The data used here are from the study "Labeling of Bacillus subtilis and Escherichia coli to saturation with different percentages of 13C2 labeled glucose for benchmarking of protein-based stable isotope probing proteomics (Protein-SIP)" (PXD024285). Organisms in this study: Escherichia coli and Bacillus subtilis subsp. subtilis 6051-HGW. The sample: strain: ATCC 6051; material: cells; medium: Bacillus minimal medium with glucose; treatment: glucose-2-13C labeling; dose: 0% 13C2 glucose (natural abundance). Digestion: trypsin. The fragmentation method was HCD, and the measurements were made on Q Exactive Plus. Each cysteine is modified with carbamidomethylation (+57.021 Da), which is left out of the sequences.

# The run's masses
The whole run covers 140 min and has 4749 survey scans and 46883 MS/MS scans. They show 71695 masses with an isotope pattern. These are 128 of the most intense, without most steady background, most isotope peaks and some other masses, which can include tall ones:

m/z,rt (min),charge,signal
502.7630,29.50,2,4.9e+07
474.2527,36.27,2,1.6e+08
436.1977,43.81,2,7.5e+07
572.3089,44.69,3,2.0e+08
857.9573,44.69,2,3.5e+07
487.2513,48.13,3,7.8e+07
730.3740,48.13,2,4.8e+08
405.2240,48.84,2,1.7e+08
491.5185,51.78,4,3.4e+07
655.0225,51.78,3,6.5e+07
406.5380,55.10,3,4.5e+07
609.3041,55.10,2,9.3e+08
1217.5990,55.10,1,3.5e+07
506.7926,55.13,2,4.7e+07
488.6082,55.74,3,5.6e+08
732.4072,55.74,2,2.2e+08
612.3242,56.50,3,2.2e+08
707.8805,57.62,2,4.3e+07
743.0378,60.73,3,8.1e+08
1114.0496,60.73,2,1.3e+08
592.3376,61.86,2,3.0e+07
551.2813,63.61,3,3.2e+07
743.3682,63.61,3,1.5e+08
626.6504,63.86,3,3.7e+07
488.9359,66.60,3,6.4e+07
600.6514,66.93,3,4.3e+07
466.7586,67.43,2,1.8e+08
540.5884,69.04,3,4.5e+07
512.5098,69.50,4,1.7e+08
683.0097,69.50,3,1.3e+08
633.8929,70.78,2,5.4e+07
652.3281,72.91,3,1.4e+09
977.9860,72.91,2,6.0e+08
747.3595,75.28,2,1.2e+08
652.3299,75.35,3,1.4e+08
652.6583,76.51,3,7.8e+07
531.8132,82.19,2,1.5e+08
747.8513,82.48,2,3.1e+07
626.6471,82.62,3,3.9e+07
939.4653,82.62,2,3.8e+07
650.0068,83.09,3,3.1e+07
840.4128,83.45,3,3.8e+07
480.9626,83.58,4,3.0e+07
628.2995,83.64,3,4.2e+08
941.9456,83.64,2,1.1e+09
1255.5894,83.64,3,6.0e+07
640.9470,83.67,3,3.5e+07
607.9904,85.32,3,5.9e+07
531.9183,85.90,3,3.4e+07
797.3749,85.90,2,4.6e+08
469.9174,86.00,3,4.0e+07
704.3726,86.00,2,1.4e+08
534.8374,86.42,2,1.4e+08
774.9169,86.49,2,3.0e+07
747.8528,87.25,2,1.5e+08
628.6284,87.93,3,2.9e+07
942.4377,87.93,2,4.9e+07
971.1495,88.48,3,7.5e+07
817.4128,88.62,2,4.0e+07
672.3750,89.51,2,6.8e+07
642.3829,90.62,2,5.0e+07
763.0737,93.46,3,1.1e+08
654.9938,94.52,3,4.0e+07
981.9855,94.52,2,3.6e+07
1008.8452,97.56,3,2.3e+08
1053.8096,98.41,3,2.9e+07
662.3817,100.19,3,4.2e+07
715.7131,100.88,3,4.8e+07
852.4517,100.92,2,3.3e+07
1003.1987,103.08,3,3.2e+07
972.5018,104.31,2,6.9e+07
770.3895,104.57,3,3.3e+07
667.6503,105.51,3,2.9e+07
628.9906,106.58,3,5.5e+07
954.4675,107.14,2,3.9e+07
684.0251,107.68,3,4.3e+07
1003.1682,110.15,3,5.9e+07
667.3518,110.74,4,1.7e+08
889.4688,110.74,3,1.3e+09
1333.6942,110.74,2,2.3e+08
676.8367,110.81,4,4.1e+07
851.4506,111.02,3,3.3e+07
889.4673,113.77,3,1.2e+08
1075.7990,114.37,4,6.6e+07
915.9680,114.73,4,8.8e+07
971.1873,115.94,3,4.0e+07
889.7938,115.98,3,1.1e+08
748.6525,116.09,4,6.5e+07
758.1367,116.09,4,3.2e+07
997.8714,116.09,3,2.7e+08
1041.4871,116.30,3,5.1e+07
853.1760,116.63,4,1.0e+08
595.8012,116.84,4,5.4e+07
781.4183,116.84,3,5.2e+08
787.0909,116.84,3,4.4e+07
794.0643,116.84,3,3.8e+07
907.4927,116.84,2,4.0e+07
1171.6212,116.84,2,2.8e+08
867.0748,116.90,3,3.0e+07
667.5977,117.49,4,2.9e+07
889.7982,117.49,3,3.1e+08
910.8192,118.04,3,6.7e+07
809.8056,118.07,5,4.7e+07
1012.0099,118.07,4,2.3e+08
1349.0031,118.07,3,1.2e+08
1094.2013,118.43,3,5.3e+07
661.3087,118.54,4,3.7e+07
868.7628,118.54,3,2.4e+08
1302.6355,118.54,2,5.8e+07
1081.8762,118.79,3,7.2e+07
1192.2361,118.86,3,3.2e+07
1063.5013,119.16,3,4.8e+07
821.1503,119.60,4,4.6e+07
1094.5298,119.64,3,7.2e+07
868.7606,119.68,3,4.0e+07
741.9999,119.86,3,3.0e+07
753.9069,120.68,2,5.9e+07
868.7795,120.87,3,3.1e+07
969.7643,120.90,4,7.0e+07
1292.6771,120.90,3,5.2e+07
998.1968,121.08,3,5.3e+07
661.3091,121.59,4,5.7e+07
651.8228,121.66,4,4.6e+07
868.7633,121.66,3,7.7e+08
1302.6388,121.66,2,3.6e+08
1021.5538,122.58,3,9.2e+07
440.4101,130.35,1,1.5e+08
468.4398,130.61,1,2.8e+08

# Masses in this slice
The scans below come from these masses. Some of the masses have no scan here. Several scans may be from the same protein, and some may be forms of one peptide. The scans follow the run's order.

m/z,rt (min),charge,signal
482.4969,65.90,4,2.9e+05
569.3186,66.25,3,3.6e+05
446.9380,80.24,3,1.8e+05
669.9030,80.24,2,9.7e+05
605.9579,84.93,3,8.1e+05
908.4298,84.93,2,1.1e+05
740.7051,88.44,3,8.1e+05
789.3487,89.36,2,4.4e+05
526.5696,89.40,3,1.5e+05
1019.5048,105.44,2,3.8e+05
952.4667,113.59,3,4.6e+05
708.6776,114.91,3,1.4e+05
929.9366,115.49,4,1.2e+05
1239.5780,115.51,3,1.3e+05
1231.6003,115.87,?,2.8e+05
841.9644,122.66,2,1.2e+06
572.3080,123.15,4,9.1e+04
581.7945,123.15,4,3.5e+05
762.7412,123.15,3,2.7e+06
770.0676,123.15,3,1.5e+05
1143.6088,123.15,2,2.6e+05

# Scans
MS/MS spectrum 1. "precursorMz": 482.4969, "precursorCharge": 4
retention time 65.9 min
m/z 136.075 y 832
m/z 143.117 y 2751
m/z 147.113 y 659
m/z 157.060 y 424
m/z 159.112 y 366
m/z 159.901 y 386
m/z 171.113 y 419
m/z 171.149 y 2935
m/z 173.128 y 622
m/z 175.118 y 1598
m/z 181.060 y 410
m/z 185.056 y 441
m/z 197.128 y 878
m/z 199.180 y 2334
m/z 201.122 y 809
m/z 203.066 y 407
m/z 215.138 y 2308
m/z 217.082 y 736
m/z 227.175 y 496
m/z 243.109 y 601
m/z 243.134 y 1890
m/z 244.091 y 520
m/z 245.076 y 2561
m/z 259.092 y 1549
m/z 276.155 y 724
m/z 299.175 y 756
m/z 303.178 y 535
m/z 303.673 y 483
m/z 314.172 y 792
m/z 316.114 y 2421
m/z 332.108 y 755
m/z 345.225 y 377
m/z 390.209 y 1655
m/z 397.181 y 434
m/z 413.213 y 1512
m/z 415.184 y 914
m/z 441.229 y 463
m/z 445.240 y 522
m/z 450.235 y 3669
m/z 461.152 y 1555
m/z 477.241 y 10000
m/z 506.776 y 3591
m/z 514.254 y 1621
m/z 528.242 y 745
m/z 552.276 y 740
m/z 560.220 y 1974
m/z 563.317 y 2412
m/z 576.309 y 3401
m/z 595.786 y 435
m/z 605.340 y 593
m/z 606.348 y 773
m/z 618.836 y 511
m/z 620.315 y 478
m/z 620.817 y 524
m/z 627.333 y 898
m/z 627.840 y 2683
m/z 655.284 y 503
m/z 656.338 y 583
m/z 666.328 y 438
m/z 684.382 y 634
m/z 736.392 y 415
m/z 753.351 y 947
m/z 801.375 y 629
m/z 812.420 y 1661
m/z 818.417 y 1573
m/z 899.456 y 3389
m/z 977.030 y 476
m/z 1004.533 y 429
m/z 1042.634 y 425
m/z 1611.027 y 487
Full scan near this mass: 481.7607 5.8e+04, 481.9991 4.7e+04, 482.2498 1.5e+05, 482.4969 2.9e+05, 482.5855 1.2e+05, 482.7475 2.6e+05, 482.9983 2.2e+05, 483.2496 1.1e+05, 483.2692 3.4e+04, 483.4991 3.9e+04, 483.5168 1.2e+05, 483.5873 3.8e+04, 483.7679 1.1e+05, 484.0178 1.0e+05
Labelled peaks: 147.113 = y1 +K; 276.155 = y2 +E; 413.213 = y3 +H; 528.242 = y4 +D; 656.338 = y5 +K; 812.420 = y7 +GV; 899.456 = y8 +S; 450.235 = y8 2+; 506.776 = y9 2+ +I; 563.317 = y10 2+ +I; 627.840 = y11 2+ +E; 684.382 = y12 2+ +L; 560.220 = b5; 441.229 = y8-H2O 2+; 618.836 = y11-H2O 2+; 159.112 = a2; 332.108 = internal SDE; 461.152 = internal SDEE
Best match: VSDEELEIISGVKDHEK (99%)

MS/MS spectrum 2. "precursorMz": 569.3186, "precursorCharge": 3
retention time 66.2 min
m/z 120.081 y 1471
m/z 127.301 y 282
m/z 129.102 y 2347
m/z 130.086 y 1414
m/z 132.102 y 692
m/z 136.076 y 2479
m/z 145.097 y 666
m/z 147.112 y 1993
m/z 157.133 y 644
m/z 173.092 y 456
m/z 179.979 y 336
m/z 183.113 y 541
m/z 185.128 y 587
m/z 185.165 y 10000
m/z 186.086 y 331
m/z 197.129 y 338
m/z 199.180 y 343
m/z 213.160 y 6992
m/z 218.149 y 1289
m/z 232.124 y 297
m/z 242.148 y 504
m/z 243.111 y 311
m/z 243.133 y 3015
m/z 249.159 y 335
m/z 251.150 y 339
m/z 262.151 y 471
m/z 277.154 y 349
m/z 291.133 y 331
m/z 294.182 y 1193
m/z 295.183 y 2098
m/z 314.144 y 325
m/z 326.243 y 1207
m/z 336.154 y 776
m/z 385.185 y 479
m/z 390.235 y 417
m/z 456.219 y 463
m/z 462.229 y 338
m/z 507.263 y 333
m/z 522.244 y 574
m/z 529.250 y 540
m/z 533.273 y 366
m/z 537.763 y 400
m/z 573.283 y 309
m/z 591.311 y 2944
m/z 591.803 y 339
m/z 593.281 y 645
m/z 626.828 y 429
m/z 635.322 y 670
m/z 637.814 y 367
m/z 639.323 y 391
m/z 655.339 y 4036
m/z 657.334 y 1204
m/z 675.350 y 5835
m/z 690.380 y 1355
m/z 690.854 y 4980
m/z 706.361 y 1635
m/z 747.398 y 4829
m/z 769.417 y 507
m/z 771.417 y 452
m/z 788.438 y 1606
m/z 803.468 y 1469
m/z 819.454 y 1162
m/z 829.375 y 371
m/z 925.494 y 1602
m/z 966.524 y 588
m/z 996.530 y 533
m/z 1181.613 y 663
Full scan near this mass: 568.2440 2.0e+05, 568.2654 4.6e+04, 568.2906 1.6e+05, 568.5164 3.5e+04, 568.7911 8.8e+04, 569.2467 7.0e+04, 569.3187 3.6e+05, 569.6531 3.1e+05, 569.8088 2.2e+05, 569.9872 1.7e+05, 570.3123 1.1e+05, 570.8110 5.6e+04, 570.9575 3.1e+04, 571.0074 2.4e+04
Labelled peaks: 147.112 = y1 +K; 218.149 = y2 +A; 145.097 = y3 2+ +A; 390.235 = y4 +T; 675.350 = y7 +PGM; 788.438 = y8 +L; 925.494 = y9 +H; 996.530 = y10 +A; 1181.613 = y13 +GGA; 591.311 = y13 2+; 626.828 = y14 2+ +A; 655.339 = y15 2+ +G; 690.854 = y16 2+ +A; 747.398 = y17 2+ +I; 213.160 = b2 +VI; 326.243 = b3 +I; 129.102 = y1-H2O; 130.086 = y1-NH3; 657.334 = y7-H2O; 771.417 = y8-NH3; 185.165 = a2; 157.133 = internal IA-CO; 185.128 = internal IA; 186.086 = internal GAG; 242.148 = internal IAG; 251.150 = internal HL
Best match: VIIAGAGGAAHLPGMTAAK (99%)
Likely interfering peptide: TAYLVITSDR [z=2] - 173.092 = b2; 336.154 = b3; 690.380 = y6; 803.468 = y7; 966.524 = y8

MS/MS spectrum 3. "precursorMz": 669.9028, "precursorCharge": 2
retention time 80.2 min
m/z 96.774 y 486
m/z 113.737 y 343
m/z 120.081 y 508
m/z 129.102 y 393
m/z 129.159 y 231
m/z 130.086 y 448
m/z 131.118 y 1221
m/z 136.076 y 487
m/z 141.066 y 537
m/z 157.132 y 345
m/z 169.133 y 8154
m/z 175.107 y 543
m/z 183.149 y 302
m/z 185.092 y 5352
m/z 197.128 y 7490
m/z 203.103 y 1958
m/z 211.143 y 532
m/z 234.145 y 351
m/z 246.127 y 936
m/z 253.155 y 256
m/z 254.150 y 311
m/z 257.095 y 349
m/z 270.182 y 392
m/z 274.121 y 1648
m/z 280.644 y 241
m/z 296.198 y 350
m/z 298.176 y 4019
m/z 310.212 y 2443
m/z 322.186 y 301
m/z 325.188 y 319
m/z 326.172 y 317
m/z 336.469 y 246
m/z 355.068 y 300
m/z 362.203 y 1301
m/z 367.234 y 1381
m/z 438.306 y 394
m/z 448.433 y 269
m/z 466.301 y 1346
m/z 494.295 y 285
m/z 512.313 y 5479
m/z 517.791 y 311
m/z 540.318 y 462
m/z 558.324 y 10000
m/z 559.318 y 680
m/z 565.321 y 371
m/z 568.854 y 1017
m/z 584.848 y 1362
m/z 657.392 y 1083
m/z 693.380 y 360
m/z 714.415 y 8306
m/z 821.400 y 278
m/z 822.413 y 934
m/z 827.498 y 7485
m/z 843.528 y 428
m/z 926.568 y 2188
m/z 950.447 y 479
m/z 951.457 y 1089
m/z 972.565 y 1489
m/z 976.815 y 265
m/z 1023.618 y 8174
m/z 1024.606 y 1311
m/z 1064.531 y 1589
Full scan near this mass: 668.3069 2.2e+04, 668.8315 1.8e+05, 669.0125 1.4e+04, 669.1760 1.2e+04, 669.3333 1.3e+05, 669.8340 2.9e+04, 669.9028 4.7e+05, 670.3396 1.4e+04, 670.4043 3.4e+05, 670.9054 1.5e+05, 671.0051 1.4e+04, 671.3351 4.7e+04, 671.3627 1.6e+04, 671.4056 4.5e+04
Labelled peaks: 234.145 = y2 +SK; 362.203 = y3 +Q; 558.324 = y5 +PV; 657.392 = y6 +V; 714.415 = y7 +G; 827.498 = y8 +I; 926.568 = y9 +V; 1023.618 = y10 +P; 568.854 = y11 2+ +L; 203.103 = b2 +TT; 512.313 = b5 +LPV; 129.102 = y1-H2O; 130.086 = y1-NH3; 540.318 = y5-H2O; 185.092 = b2-H2O; 298.176 = b3-H2O; 494.295 = b5-H2O; 175.107 = a2; 169.133 = internal PV-CO; 183.149 = internal LP-CO; 197.128 = internal PV; 211.143 = internal LP; 254.150 = internal GVP; 270.182 = internal VIG; 296.198 = internal VPV; 310.212 = internal LPV; 325.188 = internal PVQ; 367.234 = internal PVIG; 466.301 = internal PVIGV
Best match: TTLPVIGVPVQSK (99%)

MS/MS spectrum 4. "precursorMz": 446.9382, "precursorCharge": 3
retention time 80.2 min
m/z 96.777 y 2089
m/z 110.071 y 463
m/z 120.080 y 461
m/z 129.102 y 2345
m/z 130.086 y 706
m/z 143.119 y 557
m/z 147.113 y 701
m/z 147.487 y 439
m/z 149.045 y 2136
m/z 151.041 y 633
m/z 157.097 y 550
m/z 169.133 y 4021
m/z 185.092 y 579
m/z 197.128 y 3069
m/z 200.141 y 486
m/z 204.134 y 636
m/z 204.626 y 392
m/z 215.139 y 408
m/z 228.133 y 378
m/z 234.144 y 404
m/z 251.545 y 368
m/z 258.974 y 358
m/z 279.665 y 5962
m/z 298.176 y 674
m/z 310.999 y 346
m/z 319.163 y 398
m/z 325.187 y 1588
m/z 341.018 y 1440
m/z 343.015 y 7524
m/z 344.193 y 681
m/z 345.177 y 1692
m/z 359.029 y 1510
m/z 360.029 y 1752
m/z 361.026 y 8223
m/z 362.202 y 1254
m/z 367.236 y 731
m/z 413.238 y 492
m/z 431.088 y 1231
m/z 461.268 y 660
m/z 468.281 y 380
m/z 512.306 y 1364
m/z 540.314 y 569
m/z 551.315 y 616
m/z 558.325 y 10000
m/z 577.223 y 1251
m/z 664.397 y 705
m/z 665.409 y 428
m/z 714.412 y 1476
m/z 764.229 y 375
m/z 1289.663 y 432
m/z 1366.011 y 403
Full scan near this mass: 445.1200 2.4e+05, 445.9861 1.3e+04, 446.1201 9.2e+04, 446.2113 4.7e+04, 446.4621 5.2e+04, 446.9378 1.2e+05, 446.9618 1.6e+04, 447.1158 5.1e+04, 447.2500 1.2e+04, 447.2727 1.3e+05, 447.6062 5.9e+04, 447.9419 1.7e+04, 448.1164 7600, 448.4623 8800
The same neutral mass as scan 3, at another charge and at about the same time. Recurring here: scan 3's b5, y2, y3, y5 and y7.
Labelled peaks: 147.113 = y1 +K; 234.144 = y2 +S; 362.202 = y3 +Q; 461.268 = y4 +V; 558.325 = y5 +P; 279.665 = y5 2+; 714.412 = y7 +GV; 413.238 = b4; 512.306 = b5 +V; 129.102 = y1-H2O; 130.086 = y1-NH3; 344.193 = y3-H2O; 345.177 = y3-NH3; 540.314 = y5-H2O; 185.092 = b2-H2O; 298.176 = b3-H2O; 664.397 = b7-H2O; 325.187 = internal PVQ; 367.236 = internal PVIG
Best match: TTLPVIGVPVQSK (99%)

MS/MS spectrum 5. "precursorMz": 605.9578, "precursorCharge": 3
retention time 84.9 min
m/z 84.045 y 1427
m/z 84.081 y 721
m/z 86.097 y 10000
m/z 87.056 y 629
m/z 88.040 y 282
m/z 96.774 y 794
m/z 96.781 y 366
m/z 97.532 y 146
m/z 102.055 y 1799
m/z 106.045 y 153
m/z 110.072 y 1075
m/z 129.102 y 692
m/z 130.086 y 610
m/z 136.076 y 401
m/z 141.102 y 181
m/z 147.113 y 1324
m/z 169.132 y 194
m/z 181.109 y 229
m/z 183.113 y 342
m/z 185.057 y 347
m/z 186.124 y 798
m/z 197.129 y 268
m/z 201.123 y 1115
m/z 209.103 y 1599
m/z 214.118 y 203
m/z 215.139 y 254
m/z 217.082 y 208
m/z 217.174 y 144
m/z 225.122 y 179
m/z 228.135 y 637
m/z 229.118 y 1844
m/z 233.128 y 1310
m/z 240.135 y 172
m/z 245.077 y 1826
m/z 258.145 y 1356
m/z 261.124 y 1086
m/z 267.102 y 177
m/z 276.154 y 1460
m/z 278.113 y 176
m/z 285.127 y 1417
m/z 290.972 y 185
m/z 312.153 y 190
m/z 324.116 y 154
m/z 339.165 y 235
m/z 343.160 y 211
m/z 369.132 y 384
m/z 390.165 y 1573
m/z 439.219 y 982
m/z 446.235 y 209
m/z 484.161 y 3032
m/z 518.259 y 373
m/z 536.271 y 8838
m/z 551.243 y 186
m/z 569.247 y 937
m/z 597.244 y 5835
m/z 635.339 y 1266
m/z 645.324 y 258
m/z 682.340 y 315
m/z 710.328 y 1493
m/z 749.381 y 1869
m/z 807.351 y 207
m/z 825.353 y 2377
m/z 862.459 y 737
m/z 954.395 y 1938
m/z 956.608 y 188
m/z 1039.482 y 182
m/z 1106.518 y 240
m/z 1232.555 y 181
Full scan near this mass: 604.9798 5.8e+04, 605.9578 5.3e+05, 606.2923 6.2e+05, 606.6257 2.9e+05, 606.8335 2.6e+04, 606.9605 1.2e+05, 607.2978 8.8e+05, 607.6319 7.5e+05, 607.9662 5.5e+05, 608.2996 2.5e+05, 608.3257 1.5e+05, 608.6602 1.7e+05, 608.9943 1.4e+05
Labelled peaks: 147.113 = y1 +K; 276.154 = y2 +E; 439.219 = y3 +Y; 536.271 = y4 +P; 635.339 = y5 +V; 749.381 = y6 +N; 862.459 = y7 +L; 209.103 = b2 +HA; 369.132 = b3 +C; 484.161 = b4 +D; 597.244 = b5 +I; 710.328 = b6 +L; 825.353 = b7 +D; 954.395 = b8 +E; 129.102 = y1-H2O; 130.086 = y1-NH3; 258.145 = y2-H2O; 518.259 = y4-H2O; 807.351 = b7-H2O; 181.109 = a2; 569.247 = a5; 169.132 = internal VP-CO; 186.124 = internal NV-CO; 197.129 = internal VP; 201.123 = internal DI-CO; 214.118 = internal NV; 217.082 = internal DE-CO; 228.135 = internal LN; 229.118 = internal DI; 233.128 = internal PY-CO; 245.077 = internal DE; 261.124 = internal PY; 390.165 = internal PYE; 84.045 = Imm-E-H2O; 84.081 = Imm-K-NH3; 86.097 = Imm-L/I; 87.056 = Imm-N; 88.040 = Imm-D; 102.055 = Imm-E; 110.072 = Imm-H; 136.076 = Imm-Y
Best match: HACDILDELNVPYEK (99%)

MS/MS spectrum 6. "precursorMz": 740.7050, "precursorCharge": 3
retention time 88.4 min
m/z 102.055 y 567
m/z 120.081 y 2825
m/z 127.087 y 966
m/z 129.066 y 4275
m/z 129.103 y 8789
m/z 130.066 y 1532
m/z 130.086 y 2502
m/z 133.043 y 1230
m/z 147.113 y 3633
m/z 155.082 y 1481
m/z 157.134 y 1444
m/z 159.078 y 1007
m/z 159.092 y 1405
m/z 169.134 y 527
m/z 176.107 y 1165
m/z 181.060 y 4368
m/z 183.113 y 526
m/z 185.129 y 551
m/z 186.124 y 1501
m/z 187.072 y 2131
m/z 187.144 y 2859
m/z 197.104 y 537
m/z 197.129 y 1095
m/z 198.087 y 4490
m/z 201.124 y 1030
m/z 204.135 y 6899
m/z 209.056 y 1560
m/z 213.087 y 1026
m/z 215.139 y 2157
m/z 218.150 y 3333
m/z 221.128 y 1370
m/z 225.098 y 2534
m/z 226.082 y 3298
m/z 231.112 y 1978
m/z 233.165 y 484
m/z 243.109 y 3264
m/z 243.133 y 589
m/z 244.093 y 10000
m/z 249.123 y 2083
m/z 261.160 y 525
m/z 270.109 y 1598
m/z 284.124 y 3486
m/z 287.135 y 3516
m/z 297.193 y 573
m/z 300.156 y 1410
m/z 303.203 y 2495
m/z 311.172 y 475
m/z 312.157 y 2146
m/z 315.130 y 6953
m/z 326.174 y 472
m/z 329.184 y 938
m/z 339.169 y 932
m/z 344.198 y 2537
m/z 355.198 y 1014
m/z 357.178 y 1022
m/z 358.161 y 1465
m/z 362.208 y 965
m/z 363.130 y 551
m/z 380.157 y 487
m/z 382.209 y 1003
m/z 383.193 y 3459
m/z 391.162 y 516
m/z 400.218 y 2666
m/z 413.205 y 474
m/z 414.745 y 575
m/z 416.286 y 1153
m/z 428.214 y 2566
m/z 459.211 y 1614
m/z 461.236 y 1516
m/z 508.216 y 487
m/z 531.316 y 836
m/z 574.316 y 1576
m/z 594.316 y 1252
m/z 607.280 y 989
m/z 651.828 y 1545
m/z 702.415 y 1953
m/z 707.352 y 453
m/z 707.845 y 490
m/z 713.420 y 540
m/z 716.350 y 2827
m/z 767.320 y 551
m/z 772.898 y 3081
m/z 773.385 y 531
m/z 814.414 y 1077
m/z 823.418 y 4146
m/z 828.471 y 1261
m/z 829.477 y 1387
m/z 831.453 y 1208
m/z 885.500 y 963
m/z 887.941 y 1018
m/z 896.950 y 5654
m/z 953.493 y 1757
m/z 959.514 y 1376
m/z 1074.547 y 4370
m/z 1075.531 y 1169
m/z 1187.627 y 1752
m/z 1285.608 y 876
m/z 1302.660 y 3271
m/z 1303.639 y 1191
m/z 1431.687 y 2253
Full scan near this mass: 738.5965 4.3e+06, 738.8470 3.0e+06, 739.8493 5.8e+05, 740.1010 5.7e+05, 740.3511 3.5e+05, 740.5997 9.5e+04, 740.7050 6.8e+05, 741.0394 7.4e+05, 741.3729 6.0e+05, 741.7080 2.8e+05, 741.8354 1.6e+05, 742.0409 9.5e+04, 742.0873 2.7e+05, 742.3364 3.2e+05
Labelled peaks: 147.113 = y1 +K; 218.150 = y2 +A; 461.236 = y4 +NE; 574.316 = y5 +L; 702.415 = y6 +K; 831.453 = y7 +E; 959.514 = y8 +Q; 1074.547 = y9 +D; 1187.627 = y10 +I; 594.316 = y10 2+; 1302.660 = y11 +D; 651.828 = y11 2+; 1431.687 = y12 +E; 716.350 = y12 2+; 772.898 = y13 2+ +L; 823.418 = y14 2+ +T; 896.950 = y15 2+ +F; 953.493 = y16 2+ +L; 129.066 = b2 +GA; 244.093 = b3 +D; 315.130 = b4 +A; 428.214 = b5 +L; 129.103 = y1-H2O; 130.086 = y1-NH3; 201.124 = y2-NH3; 329.184 = y3-H2O; 707.352 = y12-H2O 2+; 707.845 = y12-NH3 2+; 814.414 = y14-H2O 2+; 887.941 = y15-H2O 2+; 226.082 = b3-H2O; 287.135 = a4; 400.218 = a5; 157.134 = internal AL-CO; 159.078 = internal AD-CO; 185.129 = internal AL; 187.072 = internal AD; 187.144 = internal TL-CO; 197.129 = internal TL-H2O; 215.139 = internal TL; 221.128 = internal FT-CO; 231.112 = internal FT-H2O; 233.165 = internal LF-CO; 243.133 = internal LE; 249.123 = internal FT; 261.160 = internal LF; 300.156 = internal DAL; 344.198 = internal LFT-H2O; 357.178 = internal IDQ; 358.161 = internal LED; 362.208 = internal LFT; 459.211 = internal TLED; 102.055 = Imm-E; 120.081 = Imm-F
Best match: GADALFTLEDIDQEKLNEAK (99%)

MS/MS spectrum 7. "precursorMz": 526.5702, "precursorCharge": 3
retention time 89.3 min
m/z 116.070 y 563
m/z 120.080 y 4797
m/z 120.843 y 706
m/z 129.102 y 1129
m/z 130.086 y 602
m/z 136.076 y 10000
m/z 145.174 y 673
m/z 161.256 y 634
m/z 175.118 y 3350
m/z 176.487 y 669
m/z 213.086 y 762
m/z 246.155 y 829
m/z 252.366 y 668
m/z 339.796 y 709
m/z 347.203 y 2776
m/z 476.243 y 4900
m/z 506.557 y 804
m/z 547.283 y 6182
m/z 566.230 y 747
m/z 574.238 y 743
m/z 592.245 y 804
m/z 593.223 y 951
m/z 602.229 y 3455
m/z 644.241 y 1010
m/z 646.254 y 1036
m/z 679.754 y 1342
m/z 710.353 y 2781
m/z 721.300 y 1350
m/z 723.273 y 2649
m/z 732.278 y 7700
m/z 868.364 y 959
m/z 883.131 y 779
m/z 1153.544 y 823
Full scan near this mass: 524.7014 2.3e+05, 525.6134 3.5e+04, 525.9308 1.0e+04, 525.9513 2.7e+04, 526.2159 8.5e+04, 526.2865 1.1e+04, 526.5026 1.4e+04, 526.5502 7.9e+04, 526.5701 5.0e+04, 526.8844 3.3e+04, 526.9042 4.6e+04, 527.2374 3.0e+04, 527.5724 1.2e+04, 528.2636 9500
Labelled peaks: 175.118 = y1 +R; 246.155 = y2 +A; 347.203 = y3 +T; 476.243 = y4 +E; 547.283 = y5 +A; 710.353 = y6 +Y; 592.245 = b5; 868.364 = b7 +FE; 574.238 = b5-H2O; 721.300 = b6-H2O; 213.086 = internal PD; 120.080 = Imm-F; 136.076 = Imm-Y
Best match: TPDFMFEYAETAR (99%)

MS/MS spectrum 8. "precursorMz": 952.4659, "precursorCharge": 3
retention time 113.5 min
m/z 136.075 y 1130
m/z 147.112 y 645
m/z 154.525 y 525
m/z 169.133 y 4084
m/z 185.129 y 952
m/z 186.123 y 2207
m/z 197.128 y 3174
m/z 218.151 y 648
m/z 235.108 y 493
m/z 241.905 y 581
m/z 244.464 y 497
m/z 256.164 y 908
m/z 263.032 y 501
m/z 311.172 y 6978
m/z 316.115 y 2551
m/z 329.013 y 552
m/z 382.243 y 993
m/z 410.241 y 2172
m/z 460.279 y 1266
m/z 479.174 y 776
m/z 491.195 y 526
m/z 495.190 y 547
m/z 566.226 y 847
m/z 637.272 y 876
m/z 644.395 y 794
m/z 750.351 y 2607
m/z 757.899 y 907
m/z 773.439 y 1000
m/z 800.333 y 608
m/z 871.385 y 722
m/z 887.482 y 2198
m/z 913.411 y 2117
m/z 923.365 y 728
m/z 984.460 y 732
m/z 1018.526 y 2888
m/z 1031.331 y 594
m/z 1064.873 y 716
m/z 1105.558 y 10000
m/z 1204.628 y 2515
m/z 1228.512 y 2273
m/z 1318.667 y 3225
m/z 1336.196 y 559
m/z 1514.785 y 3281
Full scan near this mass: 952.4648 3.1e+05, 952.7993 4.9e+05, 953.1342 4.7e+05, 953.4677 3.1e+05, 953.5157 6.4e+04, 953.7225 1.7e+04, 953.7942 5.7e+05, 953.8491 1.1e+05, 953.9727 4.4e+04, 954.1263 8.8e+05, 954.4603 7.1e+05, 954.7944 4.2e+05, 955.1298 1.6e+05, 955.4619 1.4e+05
Labelled peaks: 147.112 = y1 +K; 218.151 = y2 +A; 460.279 = y4 +EL; 644.395 = y6 +AI; 773.439 = y7 +E; 887.482 = y8 +N; 1018.526 = y9 +M; 1105.558 = y10 +S; 1204.628 = y11 +V; 1318.667 = y12 +N; 1514.785 = y14 +PV; 757.899 = y14 2+; 185.129 = b2 +LA; 256.164 = b3 +A; 750.351 = b7; 913.411 = b8 +Y; 984.460 = b9 +A; 1228.512 = b11 +ED; 169.133 = internal PV-CO; 197.128 = internal PV; 235.108 = internal AY; 311.172 = internal PVN; 316.115 = internal AED; 410.241 = internal PVNV; 479.174 = internal YAED; 495.190 = internal AYEM; 136.075 = Imm-Y
Best match: LAAYEMAYAEDIPVNVSMNEAIELAK (99%)

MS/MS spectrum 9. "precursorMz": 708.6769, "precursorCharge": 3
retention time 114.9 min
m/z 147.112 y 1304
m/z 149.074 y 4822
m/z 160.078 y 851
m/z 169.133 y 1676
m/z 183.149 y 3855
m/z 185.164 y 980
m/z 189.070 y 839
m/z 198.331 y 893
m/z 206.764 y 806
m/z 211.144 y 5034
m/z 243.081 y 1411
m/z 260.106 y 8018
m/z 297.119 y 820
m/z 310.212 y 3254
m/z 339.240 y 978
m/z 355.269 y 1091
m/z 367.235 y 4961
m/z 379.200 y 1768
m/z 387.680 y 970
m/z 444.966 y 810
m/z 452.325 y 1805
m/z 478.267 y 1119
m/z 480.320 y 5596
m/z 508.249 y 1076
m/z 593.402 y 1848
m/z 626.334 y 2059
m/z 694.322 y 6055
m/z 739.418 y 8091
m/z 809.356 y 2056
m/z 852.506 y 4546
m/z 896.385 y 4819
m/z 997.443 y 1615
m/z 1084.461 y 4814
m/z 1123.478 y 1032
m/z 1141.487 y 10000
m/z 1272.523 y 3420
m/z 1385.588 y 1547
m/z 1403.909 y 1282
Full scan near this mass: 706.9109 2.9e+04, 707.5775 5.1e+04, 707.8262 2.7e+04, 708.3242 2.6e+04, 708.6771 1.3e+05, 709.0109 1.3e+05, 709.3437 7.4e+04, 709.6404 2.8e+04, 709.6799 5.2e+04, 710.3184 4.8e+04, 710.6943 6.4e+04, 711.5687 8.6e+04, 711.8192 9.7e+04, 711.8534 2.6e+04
Labelled peaks: 147.112 = y1 +K; 379.200 = y3 +TM; 508.249 = y4 +E; 694.322 = y5 +W; 809.356 = y6 +D; 896.385 = y7 +S; 997.443 = y8 +T; 1084.461 = y9 +S; 1141.487 = y10 +G; 1272.523 = y11 +M; 260.106 = b2 +MQ; 626.334 = b6; 739.418 = b7 +I; 852.506 = b8 +I; 1123.478 = y10-H2O; 243.081 = b2-NH3; 183.149 = internal PL-CO; 189.070 = internal MG; 211.144 = internal PL; 310.212 = internal PLV; 367.235 = internal PLVG; 480.320 = internal PLVGI; 593.402 = internal PLVGII
Best match: MQPLVGIIMGSTSDWETMK (99%)

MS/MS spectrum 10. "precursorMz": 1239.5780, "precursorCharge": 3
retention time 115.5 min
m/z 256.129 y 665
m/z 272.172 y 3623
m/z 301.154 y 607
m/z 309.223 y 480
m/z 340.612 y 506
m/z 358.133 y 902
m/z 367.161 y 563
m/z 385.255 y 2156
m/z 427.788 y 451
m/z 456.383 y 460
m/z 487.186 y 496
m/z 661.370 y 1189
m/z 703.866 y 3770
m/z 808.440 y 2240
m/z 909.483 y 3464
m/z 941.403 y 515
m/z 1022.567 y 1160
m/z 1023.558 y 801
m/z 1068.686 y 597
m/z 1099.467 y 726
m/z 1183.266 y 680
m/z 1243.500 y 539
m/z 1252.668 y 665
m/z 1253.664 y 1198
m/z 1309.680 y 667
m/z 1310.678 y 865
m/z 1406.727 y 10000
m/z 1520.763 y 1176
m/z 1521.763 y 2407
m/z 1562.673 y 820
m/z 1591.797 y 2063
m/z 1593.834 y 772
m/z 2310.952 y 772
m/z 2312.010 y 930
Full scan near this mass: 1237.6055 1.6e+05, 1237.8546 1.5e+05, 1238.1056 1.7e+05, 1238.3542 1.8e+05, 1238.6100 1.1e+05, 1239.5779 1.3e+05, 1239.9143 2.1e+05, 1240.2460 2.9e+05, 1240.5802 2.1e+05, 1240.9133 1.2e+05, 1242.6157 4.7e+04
Labelled peaks: 272.172 = y2 +PR; 385.255 = y3 +I; 661.370 = y5 +FE; 808.440 = y6 +F; 909.483 = y7 +T; 1022.567 = y8 +L; 1252.668 = y10 +TE; 1309.680 = y11 +G; 1406.727 = y12 +P; 703.866 = y12 2+; 1520.763 = y13 +N; 1591.797 = y14 +A; 301.154 = b3 +SVN; 1562.673 = b13; 2310.952 = b20; 256.129 = internal PGT; 358.133 = internal NQD; 1310.678 = y11 13C
Best match: SVNQDEPTMYHLFYGDEVANPGTELTFFEIPR (90%)

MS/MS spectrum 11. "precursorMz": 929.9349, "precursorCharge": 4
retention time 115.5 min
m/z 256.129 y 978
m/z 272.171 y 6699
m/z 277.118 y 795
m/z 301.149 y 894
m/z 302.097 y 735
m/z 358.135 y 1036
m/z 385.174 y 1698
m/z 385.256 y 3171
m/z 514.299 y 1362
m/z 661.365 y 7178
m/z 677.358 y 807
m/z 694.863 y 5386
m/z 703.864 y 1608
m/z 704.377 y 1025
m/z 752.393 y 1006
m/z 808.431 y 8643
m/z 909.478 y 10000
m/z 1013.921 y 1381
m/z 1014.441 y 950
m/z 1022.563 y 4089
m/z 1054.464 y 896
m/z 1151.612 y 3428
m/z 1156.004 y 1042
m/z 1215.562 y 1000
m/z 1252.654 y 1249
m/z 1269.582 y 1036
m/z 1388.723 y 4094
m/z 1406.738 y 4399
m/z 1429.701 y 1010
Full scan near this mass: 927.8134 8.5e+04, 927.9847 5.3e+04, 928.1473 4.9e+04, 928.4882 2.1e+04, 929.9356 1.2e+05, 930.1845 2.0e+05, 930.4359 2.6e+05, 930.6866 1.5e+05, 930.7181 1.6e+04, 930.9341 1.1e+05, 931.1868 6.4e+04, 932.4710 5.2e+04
Same neutral mass as scan 10, at another charge and at about the same time. The peaks in common include that scan's y3, y5, y6, y7, y8, y10, y12 and y12 2+.
Labelled peaks: 272.171 = y2 +PR; 385.256 = y3 +I; 514.299 = y4 +E; 661.365 = y5 +F; 808.431 = y6 +F; 909.478 = y7 +T; 1022.563 = y8 +L; 1151.612 = y9 +E; 1252.654 = y10 +T; 1406.738 = y12 +PG; 703.864 = y12 2+; 301.149 = b3 +SVN; 1013.921 = b17 2+; 1156.004 = b20 2+ +VAN; 1388.723 = y12-H2O; 694.863 = y12-H2O 2+; 1054.464 = b18-H2O 2+; 256.129 = internal PGT; 277.118 = internal FE; 302.097 = internal GDE; 358.135 = internal NQD; 385.174 = internal PGTE
Best match: SVNQDEPTMYHLFYGDEVANPGTELTFFEIPR (90%)

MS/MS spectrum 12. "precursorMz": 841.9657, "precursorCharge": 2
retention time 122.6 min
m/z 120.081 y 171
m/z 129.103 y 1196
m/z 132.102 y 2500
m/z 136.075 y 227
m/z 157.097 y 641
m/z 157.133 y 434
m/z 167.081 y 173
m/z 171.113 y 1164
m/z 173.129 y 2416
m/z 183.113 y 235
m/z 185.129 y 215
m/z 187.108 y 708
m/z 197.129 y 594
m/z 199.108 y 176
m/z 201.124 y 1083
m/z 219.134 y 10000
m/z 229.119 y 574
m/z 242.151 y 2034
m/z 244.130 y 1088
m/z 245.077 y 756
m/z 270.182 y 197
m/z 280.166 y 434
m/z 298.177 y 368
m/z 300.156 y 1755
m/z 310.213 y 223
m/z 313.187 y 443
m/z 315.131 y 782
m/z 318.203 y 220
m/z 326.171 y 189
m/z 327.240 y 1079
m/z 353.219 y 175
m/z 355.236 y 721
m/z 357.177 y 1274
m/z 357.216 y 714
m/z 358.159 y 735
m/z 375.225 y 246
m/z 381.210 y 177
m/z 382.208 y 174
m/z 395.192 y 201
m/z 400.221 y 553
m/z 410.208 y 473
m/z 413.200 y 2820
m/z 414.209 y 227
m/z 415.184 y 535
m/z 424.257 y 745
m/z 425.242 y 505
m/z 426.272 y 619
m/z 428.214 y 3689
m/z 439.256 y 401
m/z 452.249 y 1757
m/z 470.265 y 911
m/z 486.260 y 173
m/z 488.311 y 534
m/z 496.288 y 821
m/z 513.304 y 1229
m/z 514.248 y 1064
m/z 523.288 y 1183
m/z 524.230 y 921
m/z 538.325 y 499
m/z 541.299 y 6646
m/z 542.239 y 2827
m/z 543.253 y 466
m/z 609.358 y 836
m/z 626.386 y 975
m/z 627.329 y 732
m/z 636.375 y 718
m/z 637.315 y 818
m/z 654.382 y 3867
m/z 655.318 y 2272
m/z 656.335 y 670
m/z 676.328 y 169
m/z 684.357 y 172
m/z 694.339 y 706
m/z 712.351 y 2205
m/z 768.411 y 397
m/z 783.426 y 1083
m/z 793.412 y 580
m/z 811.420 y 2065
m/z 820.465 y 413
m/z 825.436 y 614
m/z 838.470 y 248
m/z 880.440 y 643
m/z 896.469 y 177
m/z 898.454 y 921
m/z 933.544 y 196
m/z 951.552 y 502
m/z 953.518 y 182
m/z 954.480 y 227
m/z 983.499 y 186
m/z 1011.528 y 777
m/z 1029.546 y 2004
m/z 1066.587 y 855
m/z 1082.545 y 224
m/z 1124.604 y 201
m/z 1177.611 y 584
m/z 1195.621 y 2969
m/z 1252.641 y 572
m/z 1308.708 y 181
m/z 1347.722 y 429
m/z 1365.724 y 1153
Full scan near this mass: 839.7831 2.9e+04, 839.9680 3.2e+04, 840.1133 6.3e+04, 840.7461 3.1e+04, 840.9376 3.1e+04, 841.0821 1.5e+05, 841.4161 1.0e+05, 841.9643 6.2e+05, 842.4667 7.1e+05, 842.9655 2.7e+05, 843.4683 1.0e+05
Labelled peaks: 132.102 = y1 +L; 219.134 = y2 +S; 318.203 = y3 +V; 375.225 = y4 +G; 488.311 = y5 +I; 1029.546 = y10; 171.113 = b2 +IG; 242.151 = b3 +A; 355.236 = b4 +I; 470.265 = b5 +D; 541.299 = b6 +A; 654.382 = b7 +L; 838.470 = b9 +PS; 951.552 = b10 +L; 1066.587 = b11 +D; 1195.621 = b12 +E; 1308.708 = b13 +I; 1365.724 = b14 +G; 201.124 = y2-H2O; 357.216 = y4-H2O; 1011.528 = y10-H2O; 452.249 = b5-H2O; 523.288 = b6-H2O; 636.375 = b7-H2O; 820.465 = b9-H2O; 933.544 = b10-H2O; 1177.611 = b12-H2O; 1347.722 = b14-H2O; 327.240 = a4; 513.304 = a6; 626.386 = a7; 129.103 = internal GV-CO; 157.097 = internal GV; 157.133 = internal AI-CO; 185.129 = internal AI; 187.108 = internal VS; 229.119 = internal ID; 244.130 = internal GVS; 245.077 = internal DE; 270.182 = internal IGV; 280.166 = internal LPS-H2O; 298.177 = internal LPS; 300.156 = internal AID; 357.177 = internal GAID; 358.159 = internal LDE; 415.184 = internal DEIG
Best match: IGAIDALPSLDEIGVSL (99%)

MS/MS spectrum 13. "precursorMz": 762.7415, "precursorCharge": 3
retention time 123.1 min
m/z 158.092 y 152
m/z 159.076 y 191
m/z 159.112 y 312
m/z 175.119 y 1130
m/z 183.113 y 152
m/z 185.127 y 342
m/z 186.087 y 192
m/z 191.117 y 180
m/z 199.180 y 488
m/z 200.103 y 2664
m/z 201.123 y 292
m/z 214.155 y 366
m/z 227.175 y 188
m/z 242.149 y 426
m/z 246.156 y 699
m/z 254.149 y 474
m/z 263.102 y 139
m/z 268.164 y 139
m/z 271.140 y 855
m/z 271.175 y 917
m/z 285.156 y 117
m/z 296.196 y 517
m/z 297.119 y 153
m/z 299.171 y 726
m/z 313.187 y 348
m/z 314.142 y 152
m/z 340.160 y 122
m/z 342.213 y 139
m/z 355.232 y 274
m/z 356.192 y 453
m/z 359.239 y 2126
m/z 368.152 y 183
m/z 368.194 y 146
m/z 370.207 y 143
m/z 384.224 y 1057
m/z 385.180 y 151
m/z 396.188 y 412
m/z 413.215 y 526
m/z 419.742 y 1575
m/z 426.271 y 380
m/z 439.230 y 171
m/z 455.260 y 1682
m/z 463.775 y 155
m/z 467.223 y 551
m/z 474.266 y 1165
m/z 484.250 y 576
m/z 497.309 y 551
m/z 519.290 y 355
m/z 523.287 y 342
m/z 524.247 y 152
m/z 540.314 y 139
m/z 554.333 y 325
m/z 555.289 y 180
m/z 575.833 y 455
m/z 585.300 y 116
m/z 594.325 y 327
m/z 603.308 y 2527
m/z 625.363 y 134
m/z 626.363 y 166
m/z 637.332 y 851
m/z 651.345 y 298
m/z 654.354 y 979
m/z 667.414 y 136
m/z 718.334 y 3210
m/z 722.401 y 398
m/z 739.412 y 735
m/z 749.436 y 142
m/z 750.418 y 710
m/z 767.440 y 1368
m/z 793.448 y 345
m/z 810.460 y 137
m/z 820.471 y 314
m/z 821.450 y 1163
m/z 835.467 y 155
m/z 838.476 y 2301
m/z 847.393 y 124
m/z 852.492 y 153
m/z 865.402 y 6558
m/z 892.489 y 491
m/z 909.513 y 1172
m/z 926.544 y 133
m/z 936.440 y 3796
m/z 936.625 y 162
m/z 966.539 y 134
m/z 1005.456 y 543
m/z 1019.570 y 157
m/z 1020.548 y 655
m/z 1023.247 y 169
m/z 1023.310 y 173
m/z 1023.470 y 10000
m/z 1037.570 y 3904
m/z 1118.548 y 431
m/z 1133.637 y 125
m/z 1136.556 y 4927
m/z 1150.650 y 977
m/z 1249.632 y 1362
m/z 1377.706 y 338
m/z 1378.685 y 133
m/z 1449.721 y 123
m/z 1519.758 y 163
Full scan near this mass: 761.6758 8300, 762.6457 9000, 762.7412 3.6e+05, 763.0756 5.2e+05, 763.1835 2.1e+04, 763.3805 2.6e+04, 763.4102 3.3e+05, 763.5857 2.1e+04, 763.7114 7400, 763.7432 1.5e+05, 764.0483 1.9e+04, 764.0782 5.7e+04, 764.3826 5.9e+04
Labelled peaks: 175.119 = y1 +R; 246.156 = y2 +A; 359.239 = y3 +L; 474.266 = y4 +D; 603.308 = y5 +E; 718.334 = y6 +D; 865.402 = y7 +F; 936.440 = y8 +A; 1023.470 = y9 +S; 1136.556 = y10 +L; 1249.632 = y11 +I; 1377.706 = y12 +Q; 1519.758 = y14 +AA; 200.103 = b3 +AGA; 299.171 = b4 +V; 413.215 = b5 +N; 484.250 = b6 +A; 654.354 = b8 +GL; 767.440 = b9 +L; 838.476 = b10 +A; 909.513 = b11 +A; 1037.570 = b12 +Q; 1150.650 = b13 +I; 158.092 = y1-NH3; 342.213 = y3-NH3; 585.300 = y5-H2O; 847.393 = y7-H2O; 1005.456 = y9-H2O; 1118.548 = y10-H2O; 396.188 = b5-NH3; 467.223 = b6-NH3; 524.247 = b7-NH3; 637.332 = b8-NH3; 749.436 = b9-H2O; 750.418 = b9-NH3; 820.471 = b10-H2O; 821.450 = b10-NH3; 892.489 = b11-NH3; 1019.570 = b12-H2O; 1020.548 = b12-NH3; 1133.637 = b13-NH3; 271.175 = a4; 626.363 = a8; 159.076 = internal SA; 183.113 = internal LS-H2O; 185.127 = internal LA; 186.087 = internal NA; 199.180 = internal LL-CO; 201.123 = internal LS; 214.155 = internal QI-CO; 227.175 = internal LL; 242.149 = internal QI; 263.102 = internal FD; 271.140 = internal AAQ; 285.156 = internal AVN; 313.187 = internal AQI; 355.232 = internal QIL; 356.192 = internal AVNA; 384.224 = internal LAAQ; 426.271 = internal AQIL
Best match: AGAVNAGLLAAQILSAFDEDLAR (99%)

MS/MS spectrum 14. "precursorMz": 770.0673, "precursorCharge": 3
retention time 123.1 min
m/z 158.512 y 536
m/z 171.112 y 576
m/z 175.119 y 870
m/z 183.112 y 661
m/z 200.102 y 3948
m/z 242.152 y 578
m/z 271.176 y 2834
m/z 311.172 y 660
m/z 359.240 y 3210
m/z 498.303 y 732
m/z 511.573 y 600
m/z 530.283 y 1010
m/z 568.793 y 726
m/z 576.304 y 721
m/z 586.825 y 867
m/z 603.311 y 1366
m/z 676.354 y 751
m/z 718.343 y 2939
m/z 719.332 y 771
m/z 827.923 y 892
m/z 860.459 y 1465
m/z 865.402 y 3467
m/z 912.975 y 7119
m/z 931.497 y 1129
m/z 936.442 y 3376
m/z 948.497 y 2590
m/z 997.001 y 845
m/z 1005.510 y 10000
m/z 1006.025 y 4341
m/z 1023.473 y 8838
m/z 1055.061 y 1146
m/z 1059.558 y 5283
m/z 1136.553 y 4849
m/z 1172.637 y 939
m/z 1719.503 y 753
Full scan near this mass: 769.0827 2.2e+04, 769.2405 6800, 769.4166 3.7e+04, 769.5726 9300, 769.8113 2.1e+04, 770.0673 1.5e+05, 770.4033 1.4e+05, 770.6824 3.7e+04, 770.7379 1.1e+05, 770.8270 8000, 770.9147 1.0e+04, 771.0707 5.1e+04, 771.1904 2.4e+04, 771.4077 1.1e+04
Labelled peaks: nothing assigned
Best match: no reliable match

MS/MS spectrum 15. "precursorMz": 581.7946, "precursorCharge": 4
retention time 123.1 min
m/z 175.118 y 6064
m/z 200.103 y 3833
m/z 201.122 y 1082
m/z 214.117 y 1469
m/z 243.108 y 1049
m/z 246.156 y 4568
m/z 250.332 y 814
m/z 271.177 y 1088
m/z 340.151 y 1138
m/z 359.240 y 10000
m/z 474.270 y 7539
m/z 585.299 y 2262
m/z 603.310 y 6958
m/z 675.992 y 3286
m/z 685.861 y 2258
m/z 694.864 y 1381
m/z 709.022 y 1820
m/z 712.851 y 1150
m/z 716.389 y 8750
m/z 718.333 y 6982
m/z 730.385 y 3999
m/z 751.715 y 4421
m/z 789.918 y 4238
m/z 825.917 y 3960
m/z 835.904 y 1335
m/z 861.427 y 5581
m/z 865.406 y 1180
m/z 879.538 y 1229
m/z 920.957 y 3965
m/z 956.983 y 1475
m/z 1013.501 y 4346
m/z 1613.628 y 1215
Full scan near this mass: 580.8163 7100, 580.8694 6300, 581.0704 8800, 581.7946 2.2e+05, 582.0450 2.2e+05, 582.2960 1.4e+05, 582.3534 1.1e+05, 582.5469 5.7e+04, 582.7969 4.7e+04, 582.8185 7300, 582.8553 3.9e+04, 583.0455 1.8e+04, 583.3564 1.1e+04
Labelled peaks: nothing assigned
Best match: unassigned

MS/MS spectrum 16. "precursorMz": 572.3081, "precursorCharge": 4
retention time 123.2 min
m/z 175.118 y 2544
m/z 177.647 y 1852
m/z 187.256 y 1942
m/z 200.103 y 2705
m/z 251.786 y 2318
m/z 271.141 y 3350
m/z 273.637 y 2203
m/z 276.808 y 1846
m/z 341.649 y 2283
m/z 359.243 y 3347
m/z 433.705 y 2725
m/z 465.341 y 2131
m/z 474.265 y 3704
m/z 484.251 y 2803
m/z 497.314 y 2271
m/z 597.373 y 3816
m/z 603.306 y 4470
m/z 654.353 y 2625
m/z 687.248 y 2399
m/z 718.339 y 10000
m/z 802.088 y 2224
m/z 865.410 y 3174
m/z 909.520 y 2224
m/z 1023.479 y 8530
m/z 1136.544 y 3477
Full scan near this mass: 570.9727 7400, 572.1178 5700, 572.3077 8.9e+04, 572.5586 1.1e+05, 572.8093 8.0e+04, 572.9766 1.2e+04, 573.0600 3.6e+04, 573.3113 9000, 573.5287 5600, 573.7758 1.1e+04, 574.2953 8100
The same neutral mass as scan 13, at another charge and at about the same time. The peaks in common include that scan's y1, y3, y4, y5, y6, y7, y9 and y10.
Labelled peaks: 175.118 = y1 +R; 359.243 = y3 +LA; 474.265 = y4 +D; 603.306 = y5 +E; 718.339 = y6 +D; 865.410 = y7 +F; 1023.479 = y9 +SA; 1136.544 = y10 +L; 200.103 = b3 +AGA; 484.251 = b6 +VNA; 654.353 = b8 +GL; 909.520 = b11 +LAA; 271.141 = internal AAQ
Best match: AGAVNAGLLAAQILSAFDEDLAR (99%)

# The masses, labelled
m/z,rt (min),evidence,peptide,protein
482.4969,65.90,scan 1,VSDEELEIISGVKDHEK,ydjE
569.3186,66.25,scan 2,VIIAGAGGAAHLPGMTAAK,purE
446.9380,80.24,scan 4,TTLPVIGVPVQSK,purE
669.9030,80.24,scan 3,TTLPVIGVPVQSK,purE
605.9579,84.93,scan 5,HACDILDELNVPYEK,purE
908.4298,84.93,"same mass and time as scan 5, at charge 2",HACDILDELNVPYEK,purE
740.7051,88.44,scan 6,GADALFTLEDIDQEKLNEAK,ydjE
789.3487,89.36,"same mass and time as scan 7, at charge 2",TPDFMFEYAETAR,purE
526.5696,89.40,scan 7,TPDFMFEYAETAR,purE
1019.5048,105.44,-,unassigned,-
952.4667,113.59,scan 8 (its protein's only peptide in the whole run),LAAYEMAYAEDIPVNVSMNEAIELAK,nusB (rests on one peptide)
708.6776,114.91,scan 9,MQPLVGIIMGSTSDWETMK,purE
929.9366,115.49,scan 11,SVNQDEPTMYHLFYGDEVANPGTELTFFEIPR,mhqA
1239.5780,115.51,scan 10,SVNQDEPTMYHLFYGDEVANPGTELTFFEIPR,mhqA
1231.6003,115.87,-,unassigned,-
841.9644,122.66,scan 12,IGAIDALPSLDEIGVSL,ydjE
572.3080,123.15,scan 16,AGAVNAGLLAAQILSAFDEDLAR,purE
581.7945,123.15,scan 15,unassigned,-
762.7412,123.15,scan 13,AGAVNAGLLAAQILSAFDEDLAR,purE
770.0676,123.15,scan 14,unassigned,-
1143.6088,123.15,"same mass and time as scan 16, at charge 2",AGAVNAGLLAAQILSAFDEDLAR,purE

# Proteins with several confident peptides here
- Scans 1, 6 and 12: 3 peptides of Uncharacterized sugar kinase YdjE (ydjE, O34768). These scans cover residues 110-129, 196-212 and 304-320 of its 320 residues.
- Scans 2, 3, 4, 5, 7, 9, 13 and 16: 6 peptides of N5-carboxyaminoimidazole ribonucleotide mutase (purE, P12044). These scans cover residues 1-34, 42-54, 60-91 and 119-141 of its 162 residues.